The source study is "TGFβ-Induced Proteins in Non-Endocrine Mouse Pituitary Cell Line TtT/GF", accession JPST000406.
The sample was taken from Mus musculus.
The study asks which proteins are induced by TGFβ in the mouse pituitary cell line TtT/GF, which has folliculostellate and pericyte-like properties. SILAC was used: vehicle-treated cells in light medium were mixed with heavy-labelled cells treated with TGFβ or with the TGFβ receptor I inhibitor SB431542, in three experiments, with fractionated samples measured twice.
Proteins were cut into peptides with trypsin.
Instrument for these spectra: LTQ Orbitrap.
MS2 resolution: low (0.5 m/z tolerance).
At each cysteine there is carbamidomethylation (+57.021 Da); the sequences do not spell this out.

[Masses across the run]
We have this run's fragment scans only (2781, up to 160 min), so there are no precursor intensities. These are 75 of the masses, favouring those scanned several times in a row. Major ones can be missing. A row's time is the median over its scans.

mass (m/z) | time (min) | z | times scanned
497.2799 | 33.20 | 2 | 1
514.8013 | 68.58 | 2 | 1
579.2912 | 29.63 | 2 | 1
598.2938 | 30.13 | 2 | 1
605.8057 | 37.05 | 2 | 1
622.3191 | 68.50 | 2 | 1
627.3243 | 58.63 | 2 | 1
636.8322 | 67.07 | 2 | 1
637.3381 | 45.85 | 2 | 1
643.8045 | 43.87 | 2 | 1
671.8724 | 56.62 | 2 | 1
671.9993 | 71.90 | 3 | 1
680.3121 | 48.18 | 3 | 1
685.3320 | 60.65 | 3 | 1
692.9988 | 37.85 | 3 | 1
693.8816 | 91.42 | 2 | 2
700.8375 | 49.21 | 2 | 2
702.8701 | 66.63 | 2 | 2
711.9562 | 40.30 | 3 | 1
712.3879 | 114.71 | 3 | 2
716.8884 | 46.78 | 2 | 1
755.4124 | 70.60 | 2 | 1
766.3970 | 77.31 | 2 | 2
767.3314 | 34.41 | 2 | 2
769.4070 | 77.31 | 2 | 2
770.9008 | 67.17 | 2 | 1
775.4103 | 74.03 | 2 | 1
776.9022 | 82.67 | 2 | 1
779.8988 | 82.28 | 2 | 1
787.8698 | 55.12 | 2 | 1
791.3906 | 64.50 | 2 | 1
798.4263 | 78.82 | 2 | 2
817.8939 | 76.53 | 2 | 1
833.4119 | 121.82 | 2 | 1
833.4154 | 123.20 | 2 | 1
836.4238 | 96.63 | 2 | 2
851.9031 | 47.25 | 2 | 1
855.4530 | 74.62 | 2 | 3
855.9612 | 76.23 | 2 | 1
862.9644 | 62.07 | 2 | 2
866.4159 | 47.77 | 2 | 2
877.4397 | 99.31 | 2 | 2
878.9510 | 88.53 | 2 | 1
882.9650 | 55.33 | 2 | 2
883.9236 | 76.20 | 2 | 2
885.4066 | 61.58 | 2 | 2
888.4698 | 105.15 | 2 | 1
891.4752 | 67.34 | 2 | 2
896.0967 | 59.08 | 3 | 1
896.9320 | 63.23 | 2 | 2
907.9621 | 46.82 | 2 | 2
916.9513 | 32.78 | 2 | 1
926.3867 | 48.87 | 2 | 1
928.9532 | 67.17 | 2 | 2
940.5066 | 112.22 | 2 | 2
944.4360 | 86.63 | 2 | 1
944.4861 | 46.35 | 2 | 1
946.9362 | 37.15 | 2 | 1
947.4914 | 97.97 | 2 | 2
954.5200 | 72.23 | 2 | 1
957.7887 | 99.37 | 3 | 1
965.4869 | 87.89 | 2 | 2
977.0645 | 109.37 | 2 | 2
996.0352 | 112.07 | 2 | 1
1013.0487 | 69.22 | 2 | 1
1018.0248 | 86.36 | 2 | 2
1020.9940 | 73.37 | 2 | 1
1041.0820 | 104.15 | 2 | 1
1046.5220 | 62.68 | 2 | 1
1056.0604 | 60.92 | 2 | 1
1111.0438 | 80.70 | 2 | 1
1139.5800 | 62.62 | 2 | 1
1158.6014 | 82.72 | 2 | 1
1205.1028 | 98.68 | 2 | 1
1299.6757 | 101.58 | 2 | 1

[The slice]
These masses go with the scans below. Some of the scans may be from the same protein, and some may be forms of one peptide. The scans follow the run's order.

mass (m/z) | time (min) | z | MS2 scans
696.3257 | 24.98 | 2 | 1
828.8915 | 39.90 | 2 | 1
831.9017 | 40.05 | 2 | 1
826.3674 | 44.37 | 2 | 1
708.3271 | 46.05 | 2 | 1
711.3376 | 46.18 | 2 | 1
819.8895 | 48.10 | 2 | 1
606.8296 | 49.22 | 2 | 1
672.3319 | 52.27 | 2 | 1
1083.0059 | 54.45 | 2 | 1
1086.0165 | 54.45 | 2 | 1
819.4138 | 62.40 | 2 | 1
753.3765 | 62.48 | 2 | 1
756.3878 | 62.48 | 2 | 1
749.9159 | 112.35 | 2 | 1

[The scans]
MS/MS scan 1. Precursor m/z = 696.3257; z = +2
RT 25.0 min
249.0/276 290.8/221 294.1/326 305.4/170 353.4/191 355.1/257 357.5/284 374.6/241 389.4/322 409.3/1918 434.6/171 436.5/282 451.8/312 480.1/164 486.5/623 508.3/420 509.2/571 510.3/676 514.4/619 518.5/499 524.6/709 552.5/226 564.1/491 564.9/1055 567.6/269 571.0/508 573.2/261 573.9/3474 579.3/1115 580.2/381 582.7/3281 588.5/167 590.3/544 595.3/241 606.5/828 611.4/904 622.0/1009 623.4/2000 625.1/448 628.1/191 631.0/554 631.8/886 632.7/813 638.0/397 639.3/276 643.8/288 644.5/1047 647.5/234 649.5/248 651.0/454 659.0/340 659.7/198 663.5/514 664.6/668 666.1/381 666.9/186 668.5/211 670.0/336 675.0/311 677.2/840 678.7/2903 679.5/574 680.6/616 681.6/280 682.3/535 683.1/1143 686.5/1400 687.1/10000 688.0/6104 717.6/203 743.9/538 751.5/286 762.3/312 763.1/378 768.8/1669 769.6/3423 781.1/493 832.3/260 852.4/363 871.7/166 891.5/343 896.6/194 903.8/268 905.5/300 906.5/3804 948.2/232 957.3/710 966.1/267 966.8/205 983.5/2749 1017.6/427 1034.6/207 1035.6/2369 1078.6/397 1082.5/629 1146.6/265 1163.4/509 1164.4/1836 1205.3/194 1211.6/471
Interpretation: NIEEHASSDVER[+6.0201]
Confidence in the match: secure
Competing matches: nothing close
Peak assignments: y3 (409.3); y5 (611.4); y7 (769.6); y8 (906.5); y9 (1035.6); y10^2+ (582.7); b5 (623.4); b9 (983.5); b10 (1082.5); b11 (1211.6); y7-H2O (751.5); y9-H2O (1017.6); y10-H2O (1146.6); y10-H2O^2+ (573.9); a5 (595.3); b11^2+ or b5-NH3 (606.5); precursor-H2O^2+ (687.1)

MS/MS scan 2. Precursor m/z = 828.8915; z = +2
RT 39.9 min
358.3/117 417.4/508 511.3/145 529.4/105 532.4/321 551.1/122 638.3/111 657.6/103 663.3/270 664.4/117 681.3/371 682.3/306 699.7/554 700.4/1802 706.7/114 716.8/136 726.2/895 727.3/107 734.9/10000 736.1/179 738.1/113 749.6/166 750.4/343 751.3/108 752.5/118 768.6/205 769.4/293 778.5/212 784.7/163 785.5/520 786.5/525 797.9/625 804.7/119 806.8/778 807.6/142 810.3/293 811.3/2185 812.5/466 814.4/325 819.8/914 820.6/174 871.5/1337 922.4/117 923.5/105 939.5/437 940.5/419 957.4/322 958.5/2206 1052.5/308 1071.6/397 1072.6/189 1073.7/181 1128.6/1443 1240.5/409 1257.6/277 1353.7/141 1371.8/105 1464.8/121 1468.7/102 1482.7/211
Interpretation: TSPNEGLSGNPADLER
Confidence in the match: secure
Competing matches: nothing close
Peak assignments: y3 (417.4); y4 (532.4); y6 (700.4); y7 (814.4); y8 (871.5); y9 (958.5); y10 (1071.6); y11 (1128.6); y12 (1257.6); y14^2+ (734.9); y15^2+ (778.5); b8 (786.5); b10 (957.4); b13 (1240.5); b15 (1482.7); y14-H2O^2+ (726.2); b7-H2O (681.3); b8-H2O (768.6); b10-H2O (939.5); precursor-H2O^2+ (819.8); y10 13C (1072.6)

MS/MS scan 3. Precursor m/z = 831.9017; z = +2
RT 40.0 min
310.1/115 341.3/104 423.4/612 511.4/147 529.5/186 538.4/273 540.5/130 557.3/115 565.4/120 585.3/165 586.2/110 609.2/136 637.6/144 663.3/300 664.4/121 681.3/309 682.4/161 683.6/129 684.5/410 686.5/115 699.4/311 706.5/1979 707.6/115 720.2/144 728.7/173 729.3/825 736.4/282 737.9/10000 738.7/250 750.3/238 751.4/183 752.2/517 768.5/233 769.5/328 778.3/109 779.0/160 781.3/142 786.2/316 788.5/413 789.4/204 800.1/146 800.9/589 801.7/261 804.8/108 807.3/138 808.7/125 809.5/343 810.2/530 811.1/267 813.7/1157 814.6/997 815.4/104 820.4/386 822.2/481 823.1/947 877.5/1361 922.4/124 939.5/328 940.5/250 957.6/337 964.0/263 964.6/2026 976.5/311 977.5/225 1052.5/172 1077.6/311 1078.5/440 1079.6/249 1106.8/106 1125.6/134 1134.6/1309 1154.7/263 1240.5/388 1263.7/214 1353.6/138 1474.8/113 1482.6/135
Relative to scan 2, the neutral mass is about 6.02 Da heavier. Recurring here: scan 2's b10 and b13. Shifted by that mass: scan 2's y3 to 423.4, y4 to 538.4, y6 to 706.5, y7 to 820.4, y8 to 877.5.
Interpretation: TSPNEGLSGNPADLER[+6.0201]
Confidence in the match: secure
Competing matches: nothing close
Peak assignments: y3 (423.4); y4 (538.4); y6 (706.5); y7 (820.4); y8 (877.5); y9 (964.6); y10 (1077.6); y11 (1134.6); y12 (1263.7); y14^2+ (737.9); b7 (699.4); b10 (957.6); b13 (1240.5); b7-H2O (681.3); b8-H2O (768.5); b8-NH3 (769.5); b10-H2O (939.5); y14-H2O^2+ or y14-NH3^2+ (729.3); precursor-H2O^2+ (823.1); y6 13C (707.6)

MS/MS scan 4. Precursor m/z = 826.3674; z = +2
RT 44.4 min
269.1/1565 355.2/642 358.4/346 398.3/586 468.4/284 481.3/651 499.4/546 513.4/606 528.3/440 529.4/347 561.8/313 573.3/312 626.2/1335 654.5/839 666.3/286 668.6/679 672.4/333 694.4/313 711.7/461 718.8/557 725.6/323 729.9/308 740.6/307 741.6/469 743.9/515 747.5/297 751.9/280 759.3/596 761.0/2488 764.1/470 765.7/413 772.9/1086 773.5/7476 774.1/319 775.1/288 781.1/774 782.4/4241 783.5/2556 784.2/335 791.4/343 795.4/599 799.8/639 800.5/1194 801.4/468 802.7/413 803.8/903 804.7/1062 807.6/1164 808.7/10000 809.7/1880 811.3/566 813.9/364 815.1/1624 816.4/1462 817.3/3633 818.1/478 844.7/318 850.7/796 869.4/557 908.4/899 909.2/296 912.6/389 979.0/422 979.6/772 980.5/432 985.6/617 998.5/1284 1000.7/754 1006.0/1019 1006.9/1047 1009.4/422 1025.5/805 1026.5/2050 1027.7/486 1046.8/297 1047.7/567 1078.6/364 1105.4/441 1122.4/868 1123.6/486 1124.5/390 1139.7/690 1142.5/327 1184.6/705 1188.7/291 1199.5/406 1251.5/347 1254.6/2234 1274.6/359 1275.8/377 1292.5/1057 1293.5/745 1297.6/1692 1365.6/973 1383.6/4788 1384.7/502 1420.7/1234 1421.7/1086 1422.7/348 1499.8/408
Interpretation: MHEDINEEWISDK[+6.0201]
Confidence in the match: secure
Competing matches: nothing close
Peak assignments: y3 (355.2); y4 (468.4); y5 (654.5); y7 (912.6); y8 (1026.5); y9 (1139.7); y10 (1254.6); y11 (1383.6); y12^2+ (761.0); b2 (269.1); b3 (398.3); b5 (626.2); b7 (869.4); b8 (998.5); b9 (1184.6); b10 (1297.6); b12 (1499.8); y8-NH3 (1009.4); y9-NH3 (1122.4); y11-H2O (1365.6); precursor-H2O^2+ (817.3); y9-NH3 13C (1123.6)

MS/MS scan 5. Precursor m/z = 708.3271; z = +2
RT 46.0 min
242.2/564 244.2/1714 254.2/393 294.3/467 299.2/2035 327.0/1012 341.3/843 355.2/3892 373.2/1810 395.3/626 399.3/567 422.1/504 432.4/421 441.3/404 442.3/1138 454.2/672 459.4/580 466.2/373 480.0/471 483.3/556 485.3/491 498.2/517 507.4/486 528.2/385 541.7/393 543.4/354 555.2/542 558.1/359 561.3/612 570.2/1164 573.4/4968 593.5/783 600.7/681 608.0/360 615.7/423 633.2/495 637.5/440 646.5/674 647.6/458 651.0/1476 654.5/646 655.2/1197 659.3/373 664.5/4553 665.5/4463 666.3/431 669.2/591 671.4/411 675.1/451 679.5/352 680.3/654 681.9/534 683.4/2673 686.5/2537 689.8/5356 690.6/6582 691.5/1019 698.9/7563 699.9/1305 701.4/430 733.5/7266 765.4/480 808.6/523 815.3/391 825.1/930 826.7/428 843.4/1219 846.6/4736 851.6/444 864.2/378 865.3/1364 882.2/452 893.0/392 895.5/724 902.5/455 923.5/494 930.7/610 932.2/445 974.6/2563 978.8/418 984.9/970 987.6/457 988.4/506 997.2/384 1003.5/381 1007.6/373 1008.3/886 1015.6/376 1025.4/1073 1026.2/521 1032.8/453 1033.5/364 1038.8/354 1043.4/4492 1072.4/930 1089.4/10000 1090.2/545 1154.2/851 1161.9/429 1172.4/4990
Interpretation: YYDQICSIEPK
Confidence in the match: secure
Competing matches: nothing close
Peak assignments: y2 (244.2); y3 (373.2); y5 (573.4); y6 (733.5); y7 (846.6); y8 (974.6); y9 (1089.4); b2 (327.0); b3 (442.3); b4 (570.2); b5 (683.4); b6 (843.4); b8 (1043.4); b9 (1172.4); b8-H2O (1025.4); a2 (299.2); precursor-H2O^2+ (698.9); b8-H2O 13C (1026.2); y9 13C (1090.2)

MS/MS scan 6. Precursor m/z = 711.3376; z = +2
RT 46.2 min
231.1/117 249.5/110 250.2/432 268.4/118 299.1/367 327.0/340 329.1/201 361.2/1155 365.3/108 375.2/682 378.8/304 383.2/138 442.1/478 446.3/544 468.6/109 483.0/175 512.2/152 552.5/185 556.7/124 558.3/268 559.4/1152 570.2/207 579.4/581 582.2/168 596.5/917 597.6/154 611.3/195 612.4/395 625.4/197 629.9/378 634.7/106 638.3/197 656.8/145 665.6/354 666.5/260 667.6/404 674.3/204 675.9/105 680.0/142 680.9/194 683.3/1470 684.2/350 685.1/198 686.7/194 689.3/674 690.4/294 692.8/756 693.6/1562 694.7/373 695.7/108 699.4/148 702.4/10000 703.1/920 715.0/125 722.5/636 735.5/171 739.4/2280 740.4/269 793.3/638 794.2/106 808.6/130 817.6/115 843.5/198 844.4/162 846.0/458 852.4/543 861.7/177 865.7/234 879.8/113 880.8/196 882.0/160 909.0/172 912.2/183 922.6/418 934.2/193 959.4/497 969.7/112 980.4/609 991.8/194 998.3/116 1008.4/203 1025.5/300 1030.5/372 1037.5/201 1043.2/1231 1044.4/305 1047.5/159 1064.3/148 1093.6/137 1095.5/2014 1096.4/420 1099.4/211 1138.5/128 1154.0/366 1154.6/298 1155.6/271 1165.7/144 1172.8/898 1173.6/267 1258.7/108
Compared with scan 5, the neutral mass is about 6.02 Da heavier. Shared peaks include that scan's b2, b3, b4, b5, b8 and b9. Shifted by that mass: scan 5's y2 to 250.2, y5 to 579.4, y6 to 739.4, y7 to 852.4, y8 to 980.4.
Interpretation: YYDQICSIEPK[+6.0201]
Confidence in the match: secure
Competing matches: nothing close
Peak assignments: y2 (250.2); y5 (579.4); y6 (739.4); y7 (852.4); y8 (980.4); y9 (1095.5); y10^2+ (629.9); b2 (327.0); b3 (442.1); b4 (570.2); b5 (683.3); b8 (1043.2); b9 (1172.8); y6-NH3 (722.5); b8-H2O (1025.5); a2 (299.1); y3-H2O or y6-H2O^2+ (361.2); precursor-H2O^2+ (702.4); b5 13C (684.2); y6 13C (740.4); b8 13C (1044.4); y9 13C (1096.4); b9 13C (1173.6)

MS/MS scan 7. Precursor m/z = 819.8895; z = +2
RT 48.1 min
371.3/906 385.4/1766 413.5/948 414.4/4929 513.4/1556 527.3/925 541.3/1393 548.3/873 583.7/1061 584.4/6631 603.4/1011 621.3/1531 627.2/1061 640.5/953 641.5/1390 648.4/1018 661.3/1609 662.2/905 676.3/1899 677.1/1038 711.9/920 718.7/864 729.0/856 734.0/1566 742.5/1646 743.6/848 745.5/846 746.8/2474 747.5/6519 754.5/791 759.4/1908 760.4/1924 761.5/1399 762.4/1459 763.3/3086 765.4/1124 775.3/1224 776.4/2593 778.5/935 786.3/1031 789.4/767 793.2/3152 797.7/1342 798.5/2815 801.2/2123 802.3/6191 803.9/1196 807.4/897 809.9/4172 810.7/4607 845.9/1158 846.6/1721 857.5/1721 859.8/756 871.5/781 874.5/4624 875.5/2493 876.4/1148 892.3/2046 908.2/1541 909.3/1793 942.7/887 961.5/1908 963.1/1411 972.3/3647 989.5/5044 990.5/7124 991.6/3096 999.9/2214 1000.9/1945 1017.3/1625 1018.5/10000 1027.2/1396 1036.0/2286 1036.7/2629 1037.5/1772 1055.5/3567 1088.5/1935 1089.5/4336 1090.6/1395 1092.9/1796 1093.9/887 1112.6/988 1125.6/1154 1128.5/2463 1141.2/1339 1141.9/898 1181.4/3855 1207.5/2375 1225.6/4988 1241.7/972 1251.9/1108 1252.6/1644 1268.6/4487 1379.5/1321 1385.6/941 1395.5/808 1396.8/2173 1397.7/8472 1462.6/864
Interpretation: IQESYGDVYGICTK[+6.0201]
Confidence in the match: secure
Competing matches: nothing close
Peak assignments: y3 (414.4); y4 (527.3); y5 (584.4); y6 (747.5); y7 (846.6); y8 (961.5); y9 (1018.5); y10 (1181.4); y11 (1268.6); y12 (1397.7); y13^2+ (763.3); b3 (371.3); b5 (621.3); b7 (793.2); b8 (892.3); b9 (1055.5); b10 (1112.6); b11 (1225.6); b12 (1385.6); y13-H2O^2+ (754.5); b5-H2O (603.4); b6-NH3 (661.3); b7-H2O (775.3); b7-NH3 (776.4); b8-H2O (874.5); precursor-H2O^2+ (810.7); b6-NH3 13C (662.2); b8-H2O 13C (875.5)

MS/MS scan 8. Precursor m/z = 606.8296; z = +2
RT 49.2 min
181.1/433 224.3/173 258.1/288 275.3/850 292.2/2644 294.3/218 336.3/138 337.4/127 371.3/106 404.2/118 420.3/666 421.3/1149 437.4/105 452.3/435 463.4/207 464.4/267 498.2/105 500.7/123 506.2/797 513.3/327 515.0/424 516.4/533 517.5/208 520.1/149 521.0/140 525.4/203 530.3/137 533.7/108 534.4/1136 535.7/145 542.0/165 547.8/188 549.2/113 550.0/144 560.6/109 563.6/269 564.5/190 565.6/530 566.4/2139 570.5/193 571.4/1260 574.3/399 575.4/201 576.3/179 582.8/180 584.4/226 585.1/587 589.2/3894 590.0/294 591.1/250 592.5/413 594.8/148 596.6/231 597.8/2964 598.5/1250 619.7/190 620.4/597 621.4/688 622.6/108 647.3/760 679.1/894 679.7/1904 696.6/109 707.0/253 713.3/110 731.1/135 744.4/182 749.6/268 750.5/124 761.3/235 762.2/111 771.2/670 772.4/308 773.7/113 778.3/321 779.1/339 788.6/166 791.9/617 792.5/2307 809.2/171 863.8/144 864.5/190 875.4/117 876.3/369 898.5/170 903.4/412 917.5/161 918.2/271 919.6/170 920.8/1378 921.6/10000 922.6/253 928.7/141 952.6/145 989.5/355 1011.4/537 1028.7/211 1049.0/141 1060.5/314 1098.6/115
Interpretation: YQELINDIAK[+6.0201]
Confidence in the match: secure
Competing matches: nothing close
Peak assignments: y4 (452.3); y5 (566.4); y6 (679.7); y7 (792.5); y8 (921.6); y9^2+ (525.4); b2 (292.2); b3 (421.3); b4 (534.4); b5 (647.3); b8 (989.5); b9 (1060.5); b2-NH3 (275.3); a4 (506.2); precursor-H2O^2+ (597.8); y8 13C (922.6)

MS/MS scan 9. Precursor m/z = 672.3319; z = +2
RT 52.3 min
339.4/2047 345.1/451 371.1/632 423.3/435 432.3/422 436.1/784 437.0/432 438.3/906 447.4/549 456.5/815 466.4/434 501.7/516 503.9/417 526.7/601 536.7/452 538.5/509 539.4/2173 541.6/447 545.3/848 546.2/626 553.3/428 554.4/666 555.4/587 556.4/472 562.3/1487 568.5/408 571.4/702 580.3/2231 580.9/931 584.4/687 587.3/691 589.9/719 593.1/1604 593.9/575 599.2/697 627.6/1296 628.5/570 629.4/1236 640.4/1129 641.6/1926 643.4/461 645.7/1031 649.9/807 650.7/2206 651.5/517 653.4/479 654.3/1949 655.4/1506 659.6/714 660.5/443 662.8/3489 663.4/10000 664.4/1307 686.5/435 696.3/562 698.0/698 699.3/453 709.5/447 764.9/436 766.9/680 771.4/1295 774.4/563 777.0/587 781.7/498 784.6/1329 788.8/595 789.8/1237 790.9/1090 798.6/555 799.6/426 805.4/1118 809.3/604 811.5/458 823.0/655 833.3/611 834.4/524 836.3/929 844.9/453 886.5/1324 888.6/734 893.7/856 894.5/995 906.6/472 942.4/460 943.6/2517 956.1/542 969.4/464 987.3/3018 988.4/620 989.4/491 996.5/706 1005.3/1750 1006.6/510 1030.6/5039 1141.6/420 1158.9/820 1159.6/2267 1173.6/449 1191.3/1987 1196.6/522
Interpretation: ALESGDMTTVWK[+6.0201]
Confidence in the match: secure
Competing matches: nothing close
Peak assignments: y2 (339.4); y3 (438.3); y4 (539.4); y5 (640.4); y6 (771.4); y7 (886.5); y8 (943.6); y9 (1030.6); y10 (1159.6); y10^2+ (580.3); b8 (805.4); y10-H2O (1141.6); b11-H2O (1173.6); a6 (545.3); precursor-H2O^2+ (663.4)

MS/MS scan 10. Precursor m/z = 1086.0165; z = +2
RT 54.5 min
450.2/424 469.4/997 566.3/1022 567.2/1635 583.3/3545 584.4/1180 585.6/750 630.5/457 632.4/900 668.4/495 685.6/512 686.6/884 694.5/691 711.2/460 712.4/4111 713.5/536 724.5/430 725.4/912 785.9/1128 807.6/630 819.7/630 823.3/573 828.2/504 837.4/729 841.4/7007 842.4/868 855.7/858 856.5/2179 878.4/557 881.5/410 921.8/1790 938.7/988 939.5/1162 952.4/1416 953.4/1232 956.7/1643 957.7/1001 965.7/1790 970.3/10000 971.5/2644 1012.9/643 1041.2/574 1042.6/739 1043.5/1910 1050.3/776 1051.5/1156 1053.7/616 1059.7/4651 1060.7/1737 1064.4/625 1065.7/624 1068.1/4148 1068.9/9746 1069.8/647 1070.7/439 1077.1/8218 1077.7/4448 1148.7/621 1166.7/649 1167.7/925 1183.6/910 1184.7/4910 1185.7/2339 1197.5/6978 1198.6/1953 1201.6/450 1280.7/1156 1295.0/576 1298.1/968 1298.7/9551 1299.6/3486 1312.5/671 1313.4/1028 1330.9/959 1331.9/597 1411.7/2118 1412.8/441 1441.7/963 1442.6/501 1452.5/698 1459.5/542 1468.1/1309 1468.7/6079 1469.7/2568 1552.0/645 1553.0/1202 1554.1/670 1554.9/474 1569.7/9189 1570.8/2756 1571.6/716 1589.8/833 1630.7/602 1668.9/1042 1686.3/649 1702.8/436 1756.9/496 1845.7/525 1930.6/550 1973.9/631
Interpretation: QLSSSVTGLTNIEEENCQR[+6.0201]
Confidence in the match: secure
Competing matches: nothing close
Peak assignments: y3 (469.4); y4 (583.3); y5 (712.4); y6 (841.4); y7 (970.3); y9 (1197.5); y10 (1298.7); y11 (1411.7); y12 (1468.7); y13 (1569.7); y14 (1668.9); y15^2+ (878.4); y17^2+ (965.7); b12 (1201.6); b13 (1330.9); b16 (1702.8); y4-NH3 (566.3); y7-H2O (952.4); y10-H2O (1280.7); b9-NH3 (856.5); b12-H2O (1183.6); b12-NH3 (1184.7); b14-H2O (1441.7); b18-NH3 (1973.9); precursor-H2O^2+ (1077.1); y5 13C (713.5); y6 13C (842.4); y7 13C (971.5); b12-NH3 13C (1185.7); y9 13C (1198.6); y10 13C (1299.6); b13 13C (1331.9); y11 13C (1412.8); b14-H2O 13C (1442.6); y12 13C (1469.7)

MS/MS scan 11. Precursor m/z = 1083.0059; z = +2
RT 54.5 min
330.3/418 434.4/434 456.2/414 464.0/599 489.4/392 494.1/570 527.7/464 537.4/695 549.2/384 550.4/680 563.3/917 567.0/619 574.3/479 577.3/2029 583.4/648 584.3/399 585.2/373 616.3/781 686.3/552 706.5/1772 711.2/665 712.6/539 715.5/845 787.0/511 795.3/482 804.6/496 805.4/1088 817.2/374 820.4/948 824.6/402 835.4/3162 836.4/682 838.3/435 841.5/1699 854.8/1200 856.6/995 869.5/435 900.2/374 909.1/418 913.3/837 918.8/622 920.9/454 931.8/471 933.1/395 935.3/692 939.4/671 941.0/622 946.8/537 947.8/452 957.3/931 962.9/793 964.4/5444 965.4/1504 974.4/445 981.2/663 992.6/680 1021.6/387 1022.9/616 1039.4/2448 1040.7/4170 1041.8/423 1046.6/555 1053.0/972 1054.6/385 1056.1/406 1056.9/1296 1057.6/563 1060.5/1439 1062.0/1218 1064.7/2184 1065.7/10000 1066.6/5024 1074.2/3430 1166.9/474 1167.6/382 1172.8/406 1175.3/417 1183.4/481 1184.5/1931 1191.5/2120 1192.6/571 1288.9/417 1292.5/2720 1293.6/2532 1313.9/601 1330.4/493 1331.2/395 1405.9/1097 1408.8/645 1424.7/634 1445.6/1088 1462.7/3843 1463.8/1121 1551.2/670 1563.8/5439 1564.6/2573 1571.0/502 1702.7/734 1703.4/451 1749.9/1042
Compared with scan 10, the neutral mass is about 6.02 Da lighter. The peaks in common include scan 10's b16. Moved by the same mass: that scan's y4 to 577.3, y5 to 706.5, y6 to 835.4, y7 to 964.4, y9 to 1191.5.
Interpretation: QLSSSVTGLTNIEEENCQR
Confidence in the match: secure
Competing matches: nothing close
Peak assignments: y4 (577.3); y5 (706.5); y6 (835.4); y7 (964.4); y9 (1191.5); y10 (1292.5); y11 (1405.9); y12 (1462.7); y13 (1563.8); y15 (1749.9); b16 (1702.7); y8-NH3 (1060.5); y12-NH3 (1445.6); b7-NH3 (686.3); b9-NH3 (856.6); b13-NH3 (1313.9); a6 (574.3); precursor-H2O^2+ (1074.2); y6 13C (836.4); y7 13C (965.4); y9 13C (1192.6); y10 13C (1293.6); y12 13C (1463.8); y13 13C (1564.6)

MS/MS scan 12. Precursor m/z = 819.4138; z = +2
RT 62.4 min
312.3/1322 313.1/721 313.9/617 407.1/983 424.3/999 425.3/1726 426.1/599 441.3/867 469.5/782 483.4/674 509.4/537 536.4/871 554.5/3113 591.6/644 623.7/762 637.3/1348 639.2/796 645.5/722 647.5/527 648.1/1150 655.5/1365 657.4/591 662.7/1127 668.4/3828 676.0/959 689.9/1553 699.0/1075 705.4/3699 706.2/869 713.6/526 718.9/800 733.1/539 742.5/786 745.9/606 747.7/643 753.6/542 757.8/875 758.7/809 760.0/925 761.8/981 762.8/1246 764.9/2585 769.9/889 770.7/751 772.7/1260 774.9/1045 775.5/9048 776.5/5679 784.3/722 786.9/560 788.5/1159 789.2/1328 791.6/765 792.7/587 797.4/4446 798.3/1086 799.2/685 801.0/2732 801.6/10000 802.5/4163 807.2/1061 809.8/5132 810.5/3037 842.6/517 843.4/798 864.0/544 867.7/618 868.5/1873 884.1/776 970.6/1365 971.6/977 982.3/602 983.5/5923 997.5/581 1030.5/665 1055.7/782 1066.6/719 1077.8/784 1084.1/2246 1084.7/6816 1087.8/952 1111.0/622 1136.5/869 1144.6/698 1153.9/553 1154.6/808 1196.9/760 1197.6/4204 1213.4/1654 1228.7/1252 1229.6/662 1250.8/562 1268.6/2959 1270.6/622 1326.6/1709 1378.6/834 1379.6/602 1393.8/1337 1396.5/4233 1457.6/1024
Interpretation: LQQALTDAENEIMR[+6.0201]
Confidence in the match: secure
Competing matches: nothing close
Peak assignments: y2 (312.3); y3 (425.3); y5 (668.4); y6 (797.4); y7 (868.5); y8 (983.5); y9 (1084.7); y10 (1197.6); y11 (1268.6); y12 (1396.5); y12^2+ (699.0); b4 (441.3); b6 (655.5); b9 (970.6); b11 (1213.4); b12 (1326.6); y11-H2O (1250.8); b4-NH3 (424.3); b6-H2O (637.3); b7-NH3 (753.6); a7 (742.5); b5-H2O or y4-H2O (536.4); y4 or b5 (554.5); precursor-H2O^2+ (810.5); y6 13C (798.3); b9 13C (971.6)

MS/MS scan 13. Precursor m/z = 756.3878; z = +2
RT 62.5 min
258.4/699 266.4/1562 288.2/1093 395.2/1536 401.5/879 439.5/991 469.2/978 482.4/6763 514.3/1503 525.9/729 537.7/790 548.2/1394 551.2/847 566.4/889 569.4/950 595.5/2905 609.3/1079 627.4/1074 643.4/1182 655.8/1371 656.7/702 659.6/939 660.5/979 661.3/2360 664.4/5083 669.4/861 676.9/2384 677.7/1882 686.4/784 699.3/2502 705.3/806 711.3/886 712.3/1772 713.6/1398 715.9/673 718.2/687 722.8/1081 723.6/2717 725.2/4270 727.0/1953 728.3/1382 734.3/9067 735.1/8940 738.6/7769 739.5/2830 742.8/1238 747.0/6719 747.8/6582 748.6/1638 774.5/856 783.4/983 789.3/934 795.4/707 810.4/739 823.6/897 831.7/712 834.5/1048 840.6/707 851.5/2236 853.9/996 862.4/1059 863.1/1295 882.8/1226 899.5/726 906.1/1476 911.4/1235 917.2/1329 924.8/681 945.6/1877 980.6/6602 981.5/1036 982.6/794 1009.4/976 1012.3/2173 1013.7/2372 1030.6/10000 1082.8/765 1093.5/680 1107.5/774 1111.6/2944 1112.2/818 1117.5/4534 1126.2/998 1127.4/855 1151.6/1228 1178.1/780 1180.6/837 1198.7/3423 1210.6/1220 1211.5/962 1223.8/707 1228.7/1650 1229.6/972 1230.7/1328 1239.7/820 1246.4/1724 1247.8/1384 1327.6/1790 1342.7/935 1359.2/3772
Interpretation: AIESMEQQLSELK[+6.0201]
Confidence in the match: secure
Competing matches: nothing close
Peak assignments: y2 (266.4); y3 (395.2); y4 (482.4); y5 (595.5); y6 (723.6); y7 (851.5); y8 (980.6); y9 (1111.6); y10 (1198.7); y11 (1327.6); y11^2+ (664.4); b6 (661.3); b7 (789.3); b9 (1030.6); b10 (1117.5); b11 (1246.4); y7-NH3 (834.5); y9-H2O (1093.5); y10-H2O (1180.6); b5-H2O (514.3); b6-H2O (643.4); b8-H2O (899.5); b11-H2O (1228.7); b12-NH3 (1342.7); precursor-H2O^2+ (747.0); y8 13C (981.5)

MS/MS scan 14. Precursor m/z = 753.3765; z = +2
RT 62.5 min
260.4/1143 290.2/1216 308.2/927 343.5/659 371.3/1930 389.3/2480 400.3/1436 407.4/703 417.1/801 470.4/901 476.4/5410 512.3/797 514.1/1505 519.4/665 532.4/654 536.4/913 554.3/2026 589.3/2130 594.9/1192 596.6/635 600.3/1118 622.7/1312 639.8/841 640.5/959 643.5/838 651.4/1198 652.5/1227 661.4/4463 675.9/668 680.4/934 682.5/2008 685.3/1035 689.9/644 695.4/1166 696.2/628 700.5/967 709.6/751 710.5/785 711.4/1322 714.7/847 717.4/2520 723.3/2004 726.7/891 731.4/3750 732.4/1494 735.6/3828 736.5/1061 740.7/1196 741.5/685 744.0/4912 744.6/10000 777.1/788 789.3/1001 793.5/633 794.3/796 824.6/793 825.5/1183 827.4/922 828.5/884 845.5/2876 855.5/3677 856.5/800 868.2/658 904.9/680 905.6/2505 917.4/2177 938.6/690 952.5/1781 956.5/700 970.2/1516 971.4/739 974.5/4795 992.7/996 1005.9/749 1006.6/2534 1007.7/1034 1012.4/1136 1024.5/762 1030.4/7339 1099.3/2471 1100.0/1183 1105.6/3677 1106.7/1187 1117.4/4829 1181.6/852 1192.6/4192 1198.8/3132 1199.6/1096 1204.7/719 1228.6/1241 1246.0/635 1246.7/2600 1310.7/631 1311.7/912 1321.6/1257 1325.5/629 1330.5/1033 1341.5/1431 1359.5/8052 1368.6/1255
Relative to scan 13, this peptide measures about 6.02 Da lighter. Shared peaks include scan 13's b7, b9, b10 and b11. Shifted by that mass: scan 13's y2 to 260.4, y3 to 389.3, y4 to 476.4, y5 to 589.3, y6 to 717.4.
Interpretation: AIESMEQQLSELK
Confidence in the match: secure
Competing matches: nothing close
Peak assignments: y2 (260.4); y3 (389.3); y4 (476.4); y5 (589.3); y6 (717.4); y7 (845.5); y8 (974.5); y9 (1105.6); y10 (1192.6); y11 (1321.6); b5 (532.4); b7 (789.3); b8 (917.4); b9 (1030.4); b10 (1117.4); b11 (1246.7); b12 (1359.5); y3-H2O (371.3); y8-H2O (956.5); b9-H2O (1012.4); b11-H2O (1228.6); b6 or y11^2+ (661.4); precursor-H2O^2+ (744.6); y9 13C (1106.7)

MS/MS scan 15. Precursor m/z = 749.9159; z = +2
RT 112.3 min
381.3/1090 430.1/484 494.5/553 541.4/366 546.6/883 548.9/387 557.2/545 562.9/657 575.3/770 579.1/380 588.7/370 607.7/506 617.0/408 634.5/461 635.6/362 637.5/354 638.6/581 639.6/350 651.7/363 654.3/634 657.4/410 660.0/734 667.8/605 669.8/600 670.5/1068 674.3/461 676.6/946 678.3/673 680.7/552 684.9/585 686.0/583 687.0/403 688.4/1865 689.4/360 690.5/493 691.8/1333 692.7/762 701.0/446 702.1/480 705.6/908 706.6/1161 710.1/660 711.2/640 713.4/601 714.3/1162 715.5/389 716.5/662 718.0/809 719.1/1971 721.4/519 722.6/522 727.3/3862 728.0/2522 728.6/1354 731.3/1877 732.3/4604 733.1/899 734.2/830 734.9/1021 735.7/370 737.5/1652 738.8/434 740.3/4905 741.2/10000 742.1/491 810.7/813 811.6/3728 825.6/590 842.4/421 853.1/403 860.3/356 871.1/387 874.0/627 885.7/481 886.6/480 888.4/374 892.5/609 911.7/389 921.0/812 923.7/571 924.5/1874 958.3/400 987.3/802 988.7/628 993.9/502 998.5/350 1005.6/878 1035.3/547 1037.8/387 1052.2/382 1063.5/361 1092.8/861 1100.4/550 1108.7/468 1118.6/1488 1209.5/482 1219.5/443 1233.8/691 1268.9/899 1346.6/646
Interpretation: TECALLGFLLDLK[+6.0201]
Confidence in the match: secure
Competing matches: nothing close
Peak assignments: y3 (381.3); y4 (494.5); y7 (811.6); y8 (924.5); y9 (1037.8); y10 (1108.7); y11 (1268.9); b5 (575.3); b6 (688.4); b8 (892.5); b9 (1005.6); b10 (1118.6); b11 (1233.8); y6-NH3 (737.5); b7-H2O (727.3); precursor-H2O^2+ (741.2); b6 13C (689.4)

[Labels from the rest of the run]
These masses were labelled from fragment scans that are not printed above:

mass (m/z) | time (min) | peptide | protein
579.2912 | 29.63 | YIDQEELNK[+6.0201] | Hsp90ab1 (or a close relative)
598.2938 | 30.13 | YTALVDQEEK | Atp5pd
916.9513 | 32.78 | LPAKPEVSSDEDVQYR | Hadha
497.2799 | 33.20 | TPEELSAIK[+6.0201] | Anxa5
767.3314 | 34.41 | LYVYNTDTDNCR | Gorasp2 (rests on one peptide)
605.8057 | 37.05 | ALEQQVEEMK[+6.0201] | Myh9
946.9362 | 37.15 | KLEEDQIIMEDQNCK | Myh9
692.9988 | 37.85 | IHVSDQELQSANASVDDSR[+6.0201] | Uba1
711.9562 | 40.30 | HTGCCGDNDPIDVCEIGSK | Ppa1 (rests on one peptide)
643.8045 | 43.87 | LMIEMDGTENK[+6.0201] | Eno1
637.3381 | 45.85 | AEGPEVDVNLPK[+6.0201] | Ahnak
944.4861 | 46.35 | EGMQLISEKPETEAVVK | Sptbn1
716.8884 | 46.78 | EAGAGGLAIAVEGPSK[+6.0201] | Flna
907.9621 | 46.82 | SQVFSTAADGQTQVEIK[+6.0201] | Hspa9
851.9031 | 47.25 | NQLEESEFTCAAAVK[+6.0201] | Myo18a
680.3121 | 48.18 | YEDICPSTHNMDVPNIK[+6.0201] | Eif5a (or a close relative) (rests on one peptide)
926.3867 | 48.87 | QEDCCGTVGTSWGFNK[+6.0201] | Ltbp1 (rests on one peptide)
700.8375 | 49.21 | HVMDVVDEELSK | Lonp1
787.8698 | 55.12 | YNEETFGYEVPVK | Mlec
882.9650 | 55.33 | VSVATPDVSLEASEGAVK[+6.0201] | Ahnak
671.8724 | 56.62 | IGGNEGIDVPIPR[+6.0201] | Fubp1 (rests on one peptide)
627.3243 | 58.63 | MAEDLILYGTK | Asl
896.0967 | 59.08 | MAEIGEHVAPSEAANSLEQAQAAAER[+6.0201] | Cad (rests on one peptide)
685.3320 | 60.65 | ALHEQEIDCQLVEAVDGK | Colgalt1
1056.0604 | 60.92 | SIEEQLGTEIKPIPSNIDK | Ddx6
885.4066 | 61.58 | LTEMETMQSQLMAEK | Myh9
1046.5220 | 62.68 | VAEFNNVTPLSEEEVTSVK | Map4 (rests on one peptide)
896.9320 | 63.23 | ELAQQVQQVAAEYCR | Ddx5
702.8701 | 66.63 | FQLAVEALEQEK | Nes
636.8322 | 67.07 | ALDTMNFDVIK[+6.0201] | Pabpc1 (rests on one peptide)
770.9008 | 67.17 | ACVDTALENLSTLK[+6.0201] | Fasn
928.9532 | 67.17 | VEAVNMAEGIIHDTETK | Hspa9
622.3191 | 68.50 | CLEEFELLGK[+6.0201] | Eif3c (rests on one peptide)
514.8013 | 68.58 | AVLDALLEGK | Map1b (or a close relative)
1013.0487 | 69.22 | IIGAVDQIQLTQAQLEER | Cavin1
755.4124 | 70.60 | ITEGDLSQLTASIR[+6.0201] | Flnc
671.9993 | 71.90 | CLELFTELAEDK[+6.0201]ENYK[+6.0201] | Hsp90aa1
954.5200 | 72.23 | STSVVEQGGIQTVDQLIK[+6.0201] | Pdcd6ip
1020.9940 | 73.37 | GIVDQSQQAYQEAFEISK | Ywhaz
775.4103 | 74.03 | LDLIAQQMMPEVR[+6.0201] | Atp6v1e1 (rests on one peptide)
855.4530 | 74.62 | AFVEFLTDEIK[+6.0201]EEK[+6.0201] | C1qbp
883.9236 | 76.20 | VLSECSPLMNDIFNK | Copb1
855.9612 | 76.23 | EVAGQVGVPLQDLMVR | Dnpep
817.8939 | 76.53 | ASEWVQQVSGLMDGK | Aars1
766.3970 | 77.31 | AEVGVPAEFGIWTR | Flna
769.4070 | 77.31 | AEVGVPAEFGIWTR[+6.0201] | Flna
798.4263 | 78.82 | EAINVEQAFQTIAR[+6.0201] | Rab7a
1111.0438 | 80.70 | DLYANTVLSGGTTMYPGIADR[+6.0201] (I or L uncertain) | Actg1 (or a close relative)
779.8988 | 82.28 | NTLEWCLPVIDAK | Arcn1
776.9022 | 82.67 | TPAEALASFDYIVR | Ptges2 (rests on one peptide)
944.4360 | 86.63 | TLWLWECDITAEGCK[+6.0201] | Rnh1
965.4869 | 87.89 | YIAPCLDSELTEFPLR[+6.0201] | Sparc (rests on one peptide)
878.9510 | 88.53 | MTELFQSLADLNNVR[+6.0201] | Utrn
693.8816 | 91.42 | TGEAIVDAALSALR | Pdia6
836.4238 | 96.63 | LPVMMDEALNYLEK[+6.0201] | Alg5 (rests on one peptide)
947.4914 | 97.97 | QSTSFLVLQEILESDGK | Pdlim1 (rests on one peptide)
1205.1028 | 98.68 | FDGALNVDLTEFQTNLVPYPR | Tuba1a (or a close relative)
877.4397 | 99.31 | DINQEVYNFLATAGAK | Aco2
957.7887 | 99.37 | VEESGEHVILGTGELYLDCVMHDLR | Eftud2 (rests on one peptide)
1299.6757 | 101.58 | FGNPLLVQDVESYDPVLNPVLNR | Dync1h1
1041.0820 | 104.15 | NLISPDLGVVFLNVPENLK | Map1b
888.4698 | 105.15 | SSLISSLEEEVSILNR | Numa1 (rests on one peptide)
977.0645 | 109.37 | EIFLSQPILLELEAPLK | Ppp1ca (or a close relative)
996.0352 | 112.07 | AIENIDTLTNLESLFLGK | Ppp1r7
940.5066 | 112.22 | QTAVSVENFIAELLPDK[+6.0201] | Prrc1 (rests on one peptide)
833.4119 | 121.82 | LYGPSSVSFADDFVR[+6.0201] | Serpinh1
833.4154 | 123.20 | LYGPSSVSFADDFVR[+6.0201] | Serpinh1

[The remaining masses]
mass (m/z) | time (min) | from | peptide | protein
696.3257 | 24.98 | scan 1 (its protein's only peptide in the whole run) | NIEEHASSDVER[+6.0201] | Rab8b (rests on one peptide)
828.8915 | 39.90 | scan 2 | TSPNEGLSGNPADLER | Atp2b1
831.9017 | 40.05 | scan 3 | TSPNEGLSGNPADLER[+6.0201] | Atp2b1
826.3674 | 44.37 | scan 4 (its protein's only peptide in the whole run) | MHEDINEEWISDK[+6.0201] | Ndufs1 (rests on one peptide)
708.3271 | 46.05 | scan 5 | YYDQICSIEPK | Pdcd6ip
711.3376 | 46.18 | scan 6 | YYDQICSIEPK[+6.0201] | Pdcd6ip
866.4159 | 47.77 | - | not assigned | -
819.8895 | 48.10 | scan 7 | IQESYGDVYGICTK[+6.0201] | Atp2b1
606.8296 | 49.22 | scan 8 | YQELINDIAK[+6.0201] | Iqgap1
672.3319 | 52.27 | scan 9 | ALESGDMTTVWK[+6.0201] | Iqgap1
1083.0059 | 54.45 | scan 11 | QLSSSVTGLTNIEEENCQR | Iqgap1
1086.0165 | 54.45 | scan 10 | QLSSSVTGLTNIEEENCQR[+6.0201] | Iqgap1
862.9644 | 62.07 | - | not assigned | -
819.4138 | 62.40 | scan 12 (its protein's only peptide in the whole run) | LQQALTDAENEIMR[+6.0201] | Trip11 (rests on one peptide)
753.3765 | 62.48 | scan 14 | AIESMEQQLSELK | Tpr
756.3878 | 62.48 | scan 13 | AIESMEQQLSELK[+6.0201] | Tpr
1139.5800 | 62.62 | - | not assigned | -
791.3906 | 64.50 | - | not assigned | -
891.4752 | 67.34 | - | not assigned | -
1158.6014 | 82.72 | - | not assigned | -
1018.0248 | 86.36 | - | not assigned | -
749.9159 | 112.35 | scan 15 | TECALLGFLLDLK[+6.0201] | Atp2b1
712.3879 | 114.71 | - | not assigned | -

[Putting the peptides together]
- Scans 2, 3, 7 and 15: 3 peptides of Plasma membrane calcium-transporting ATPase 1 (Atp2b1, G5E829). These scans cover residues 49-62, 65-80 and 545-557 of its 1220 residues.
- Scans 8, 9, 10 and 11: 3 peptides of Ras GTPase-activating-like protein IQGAP1 (Iqgap1, Q9JKF1). These scans cover residues 466-496 and 1478-1487 of its 1657 residues.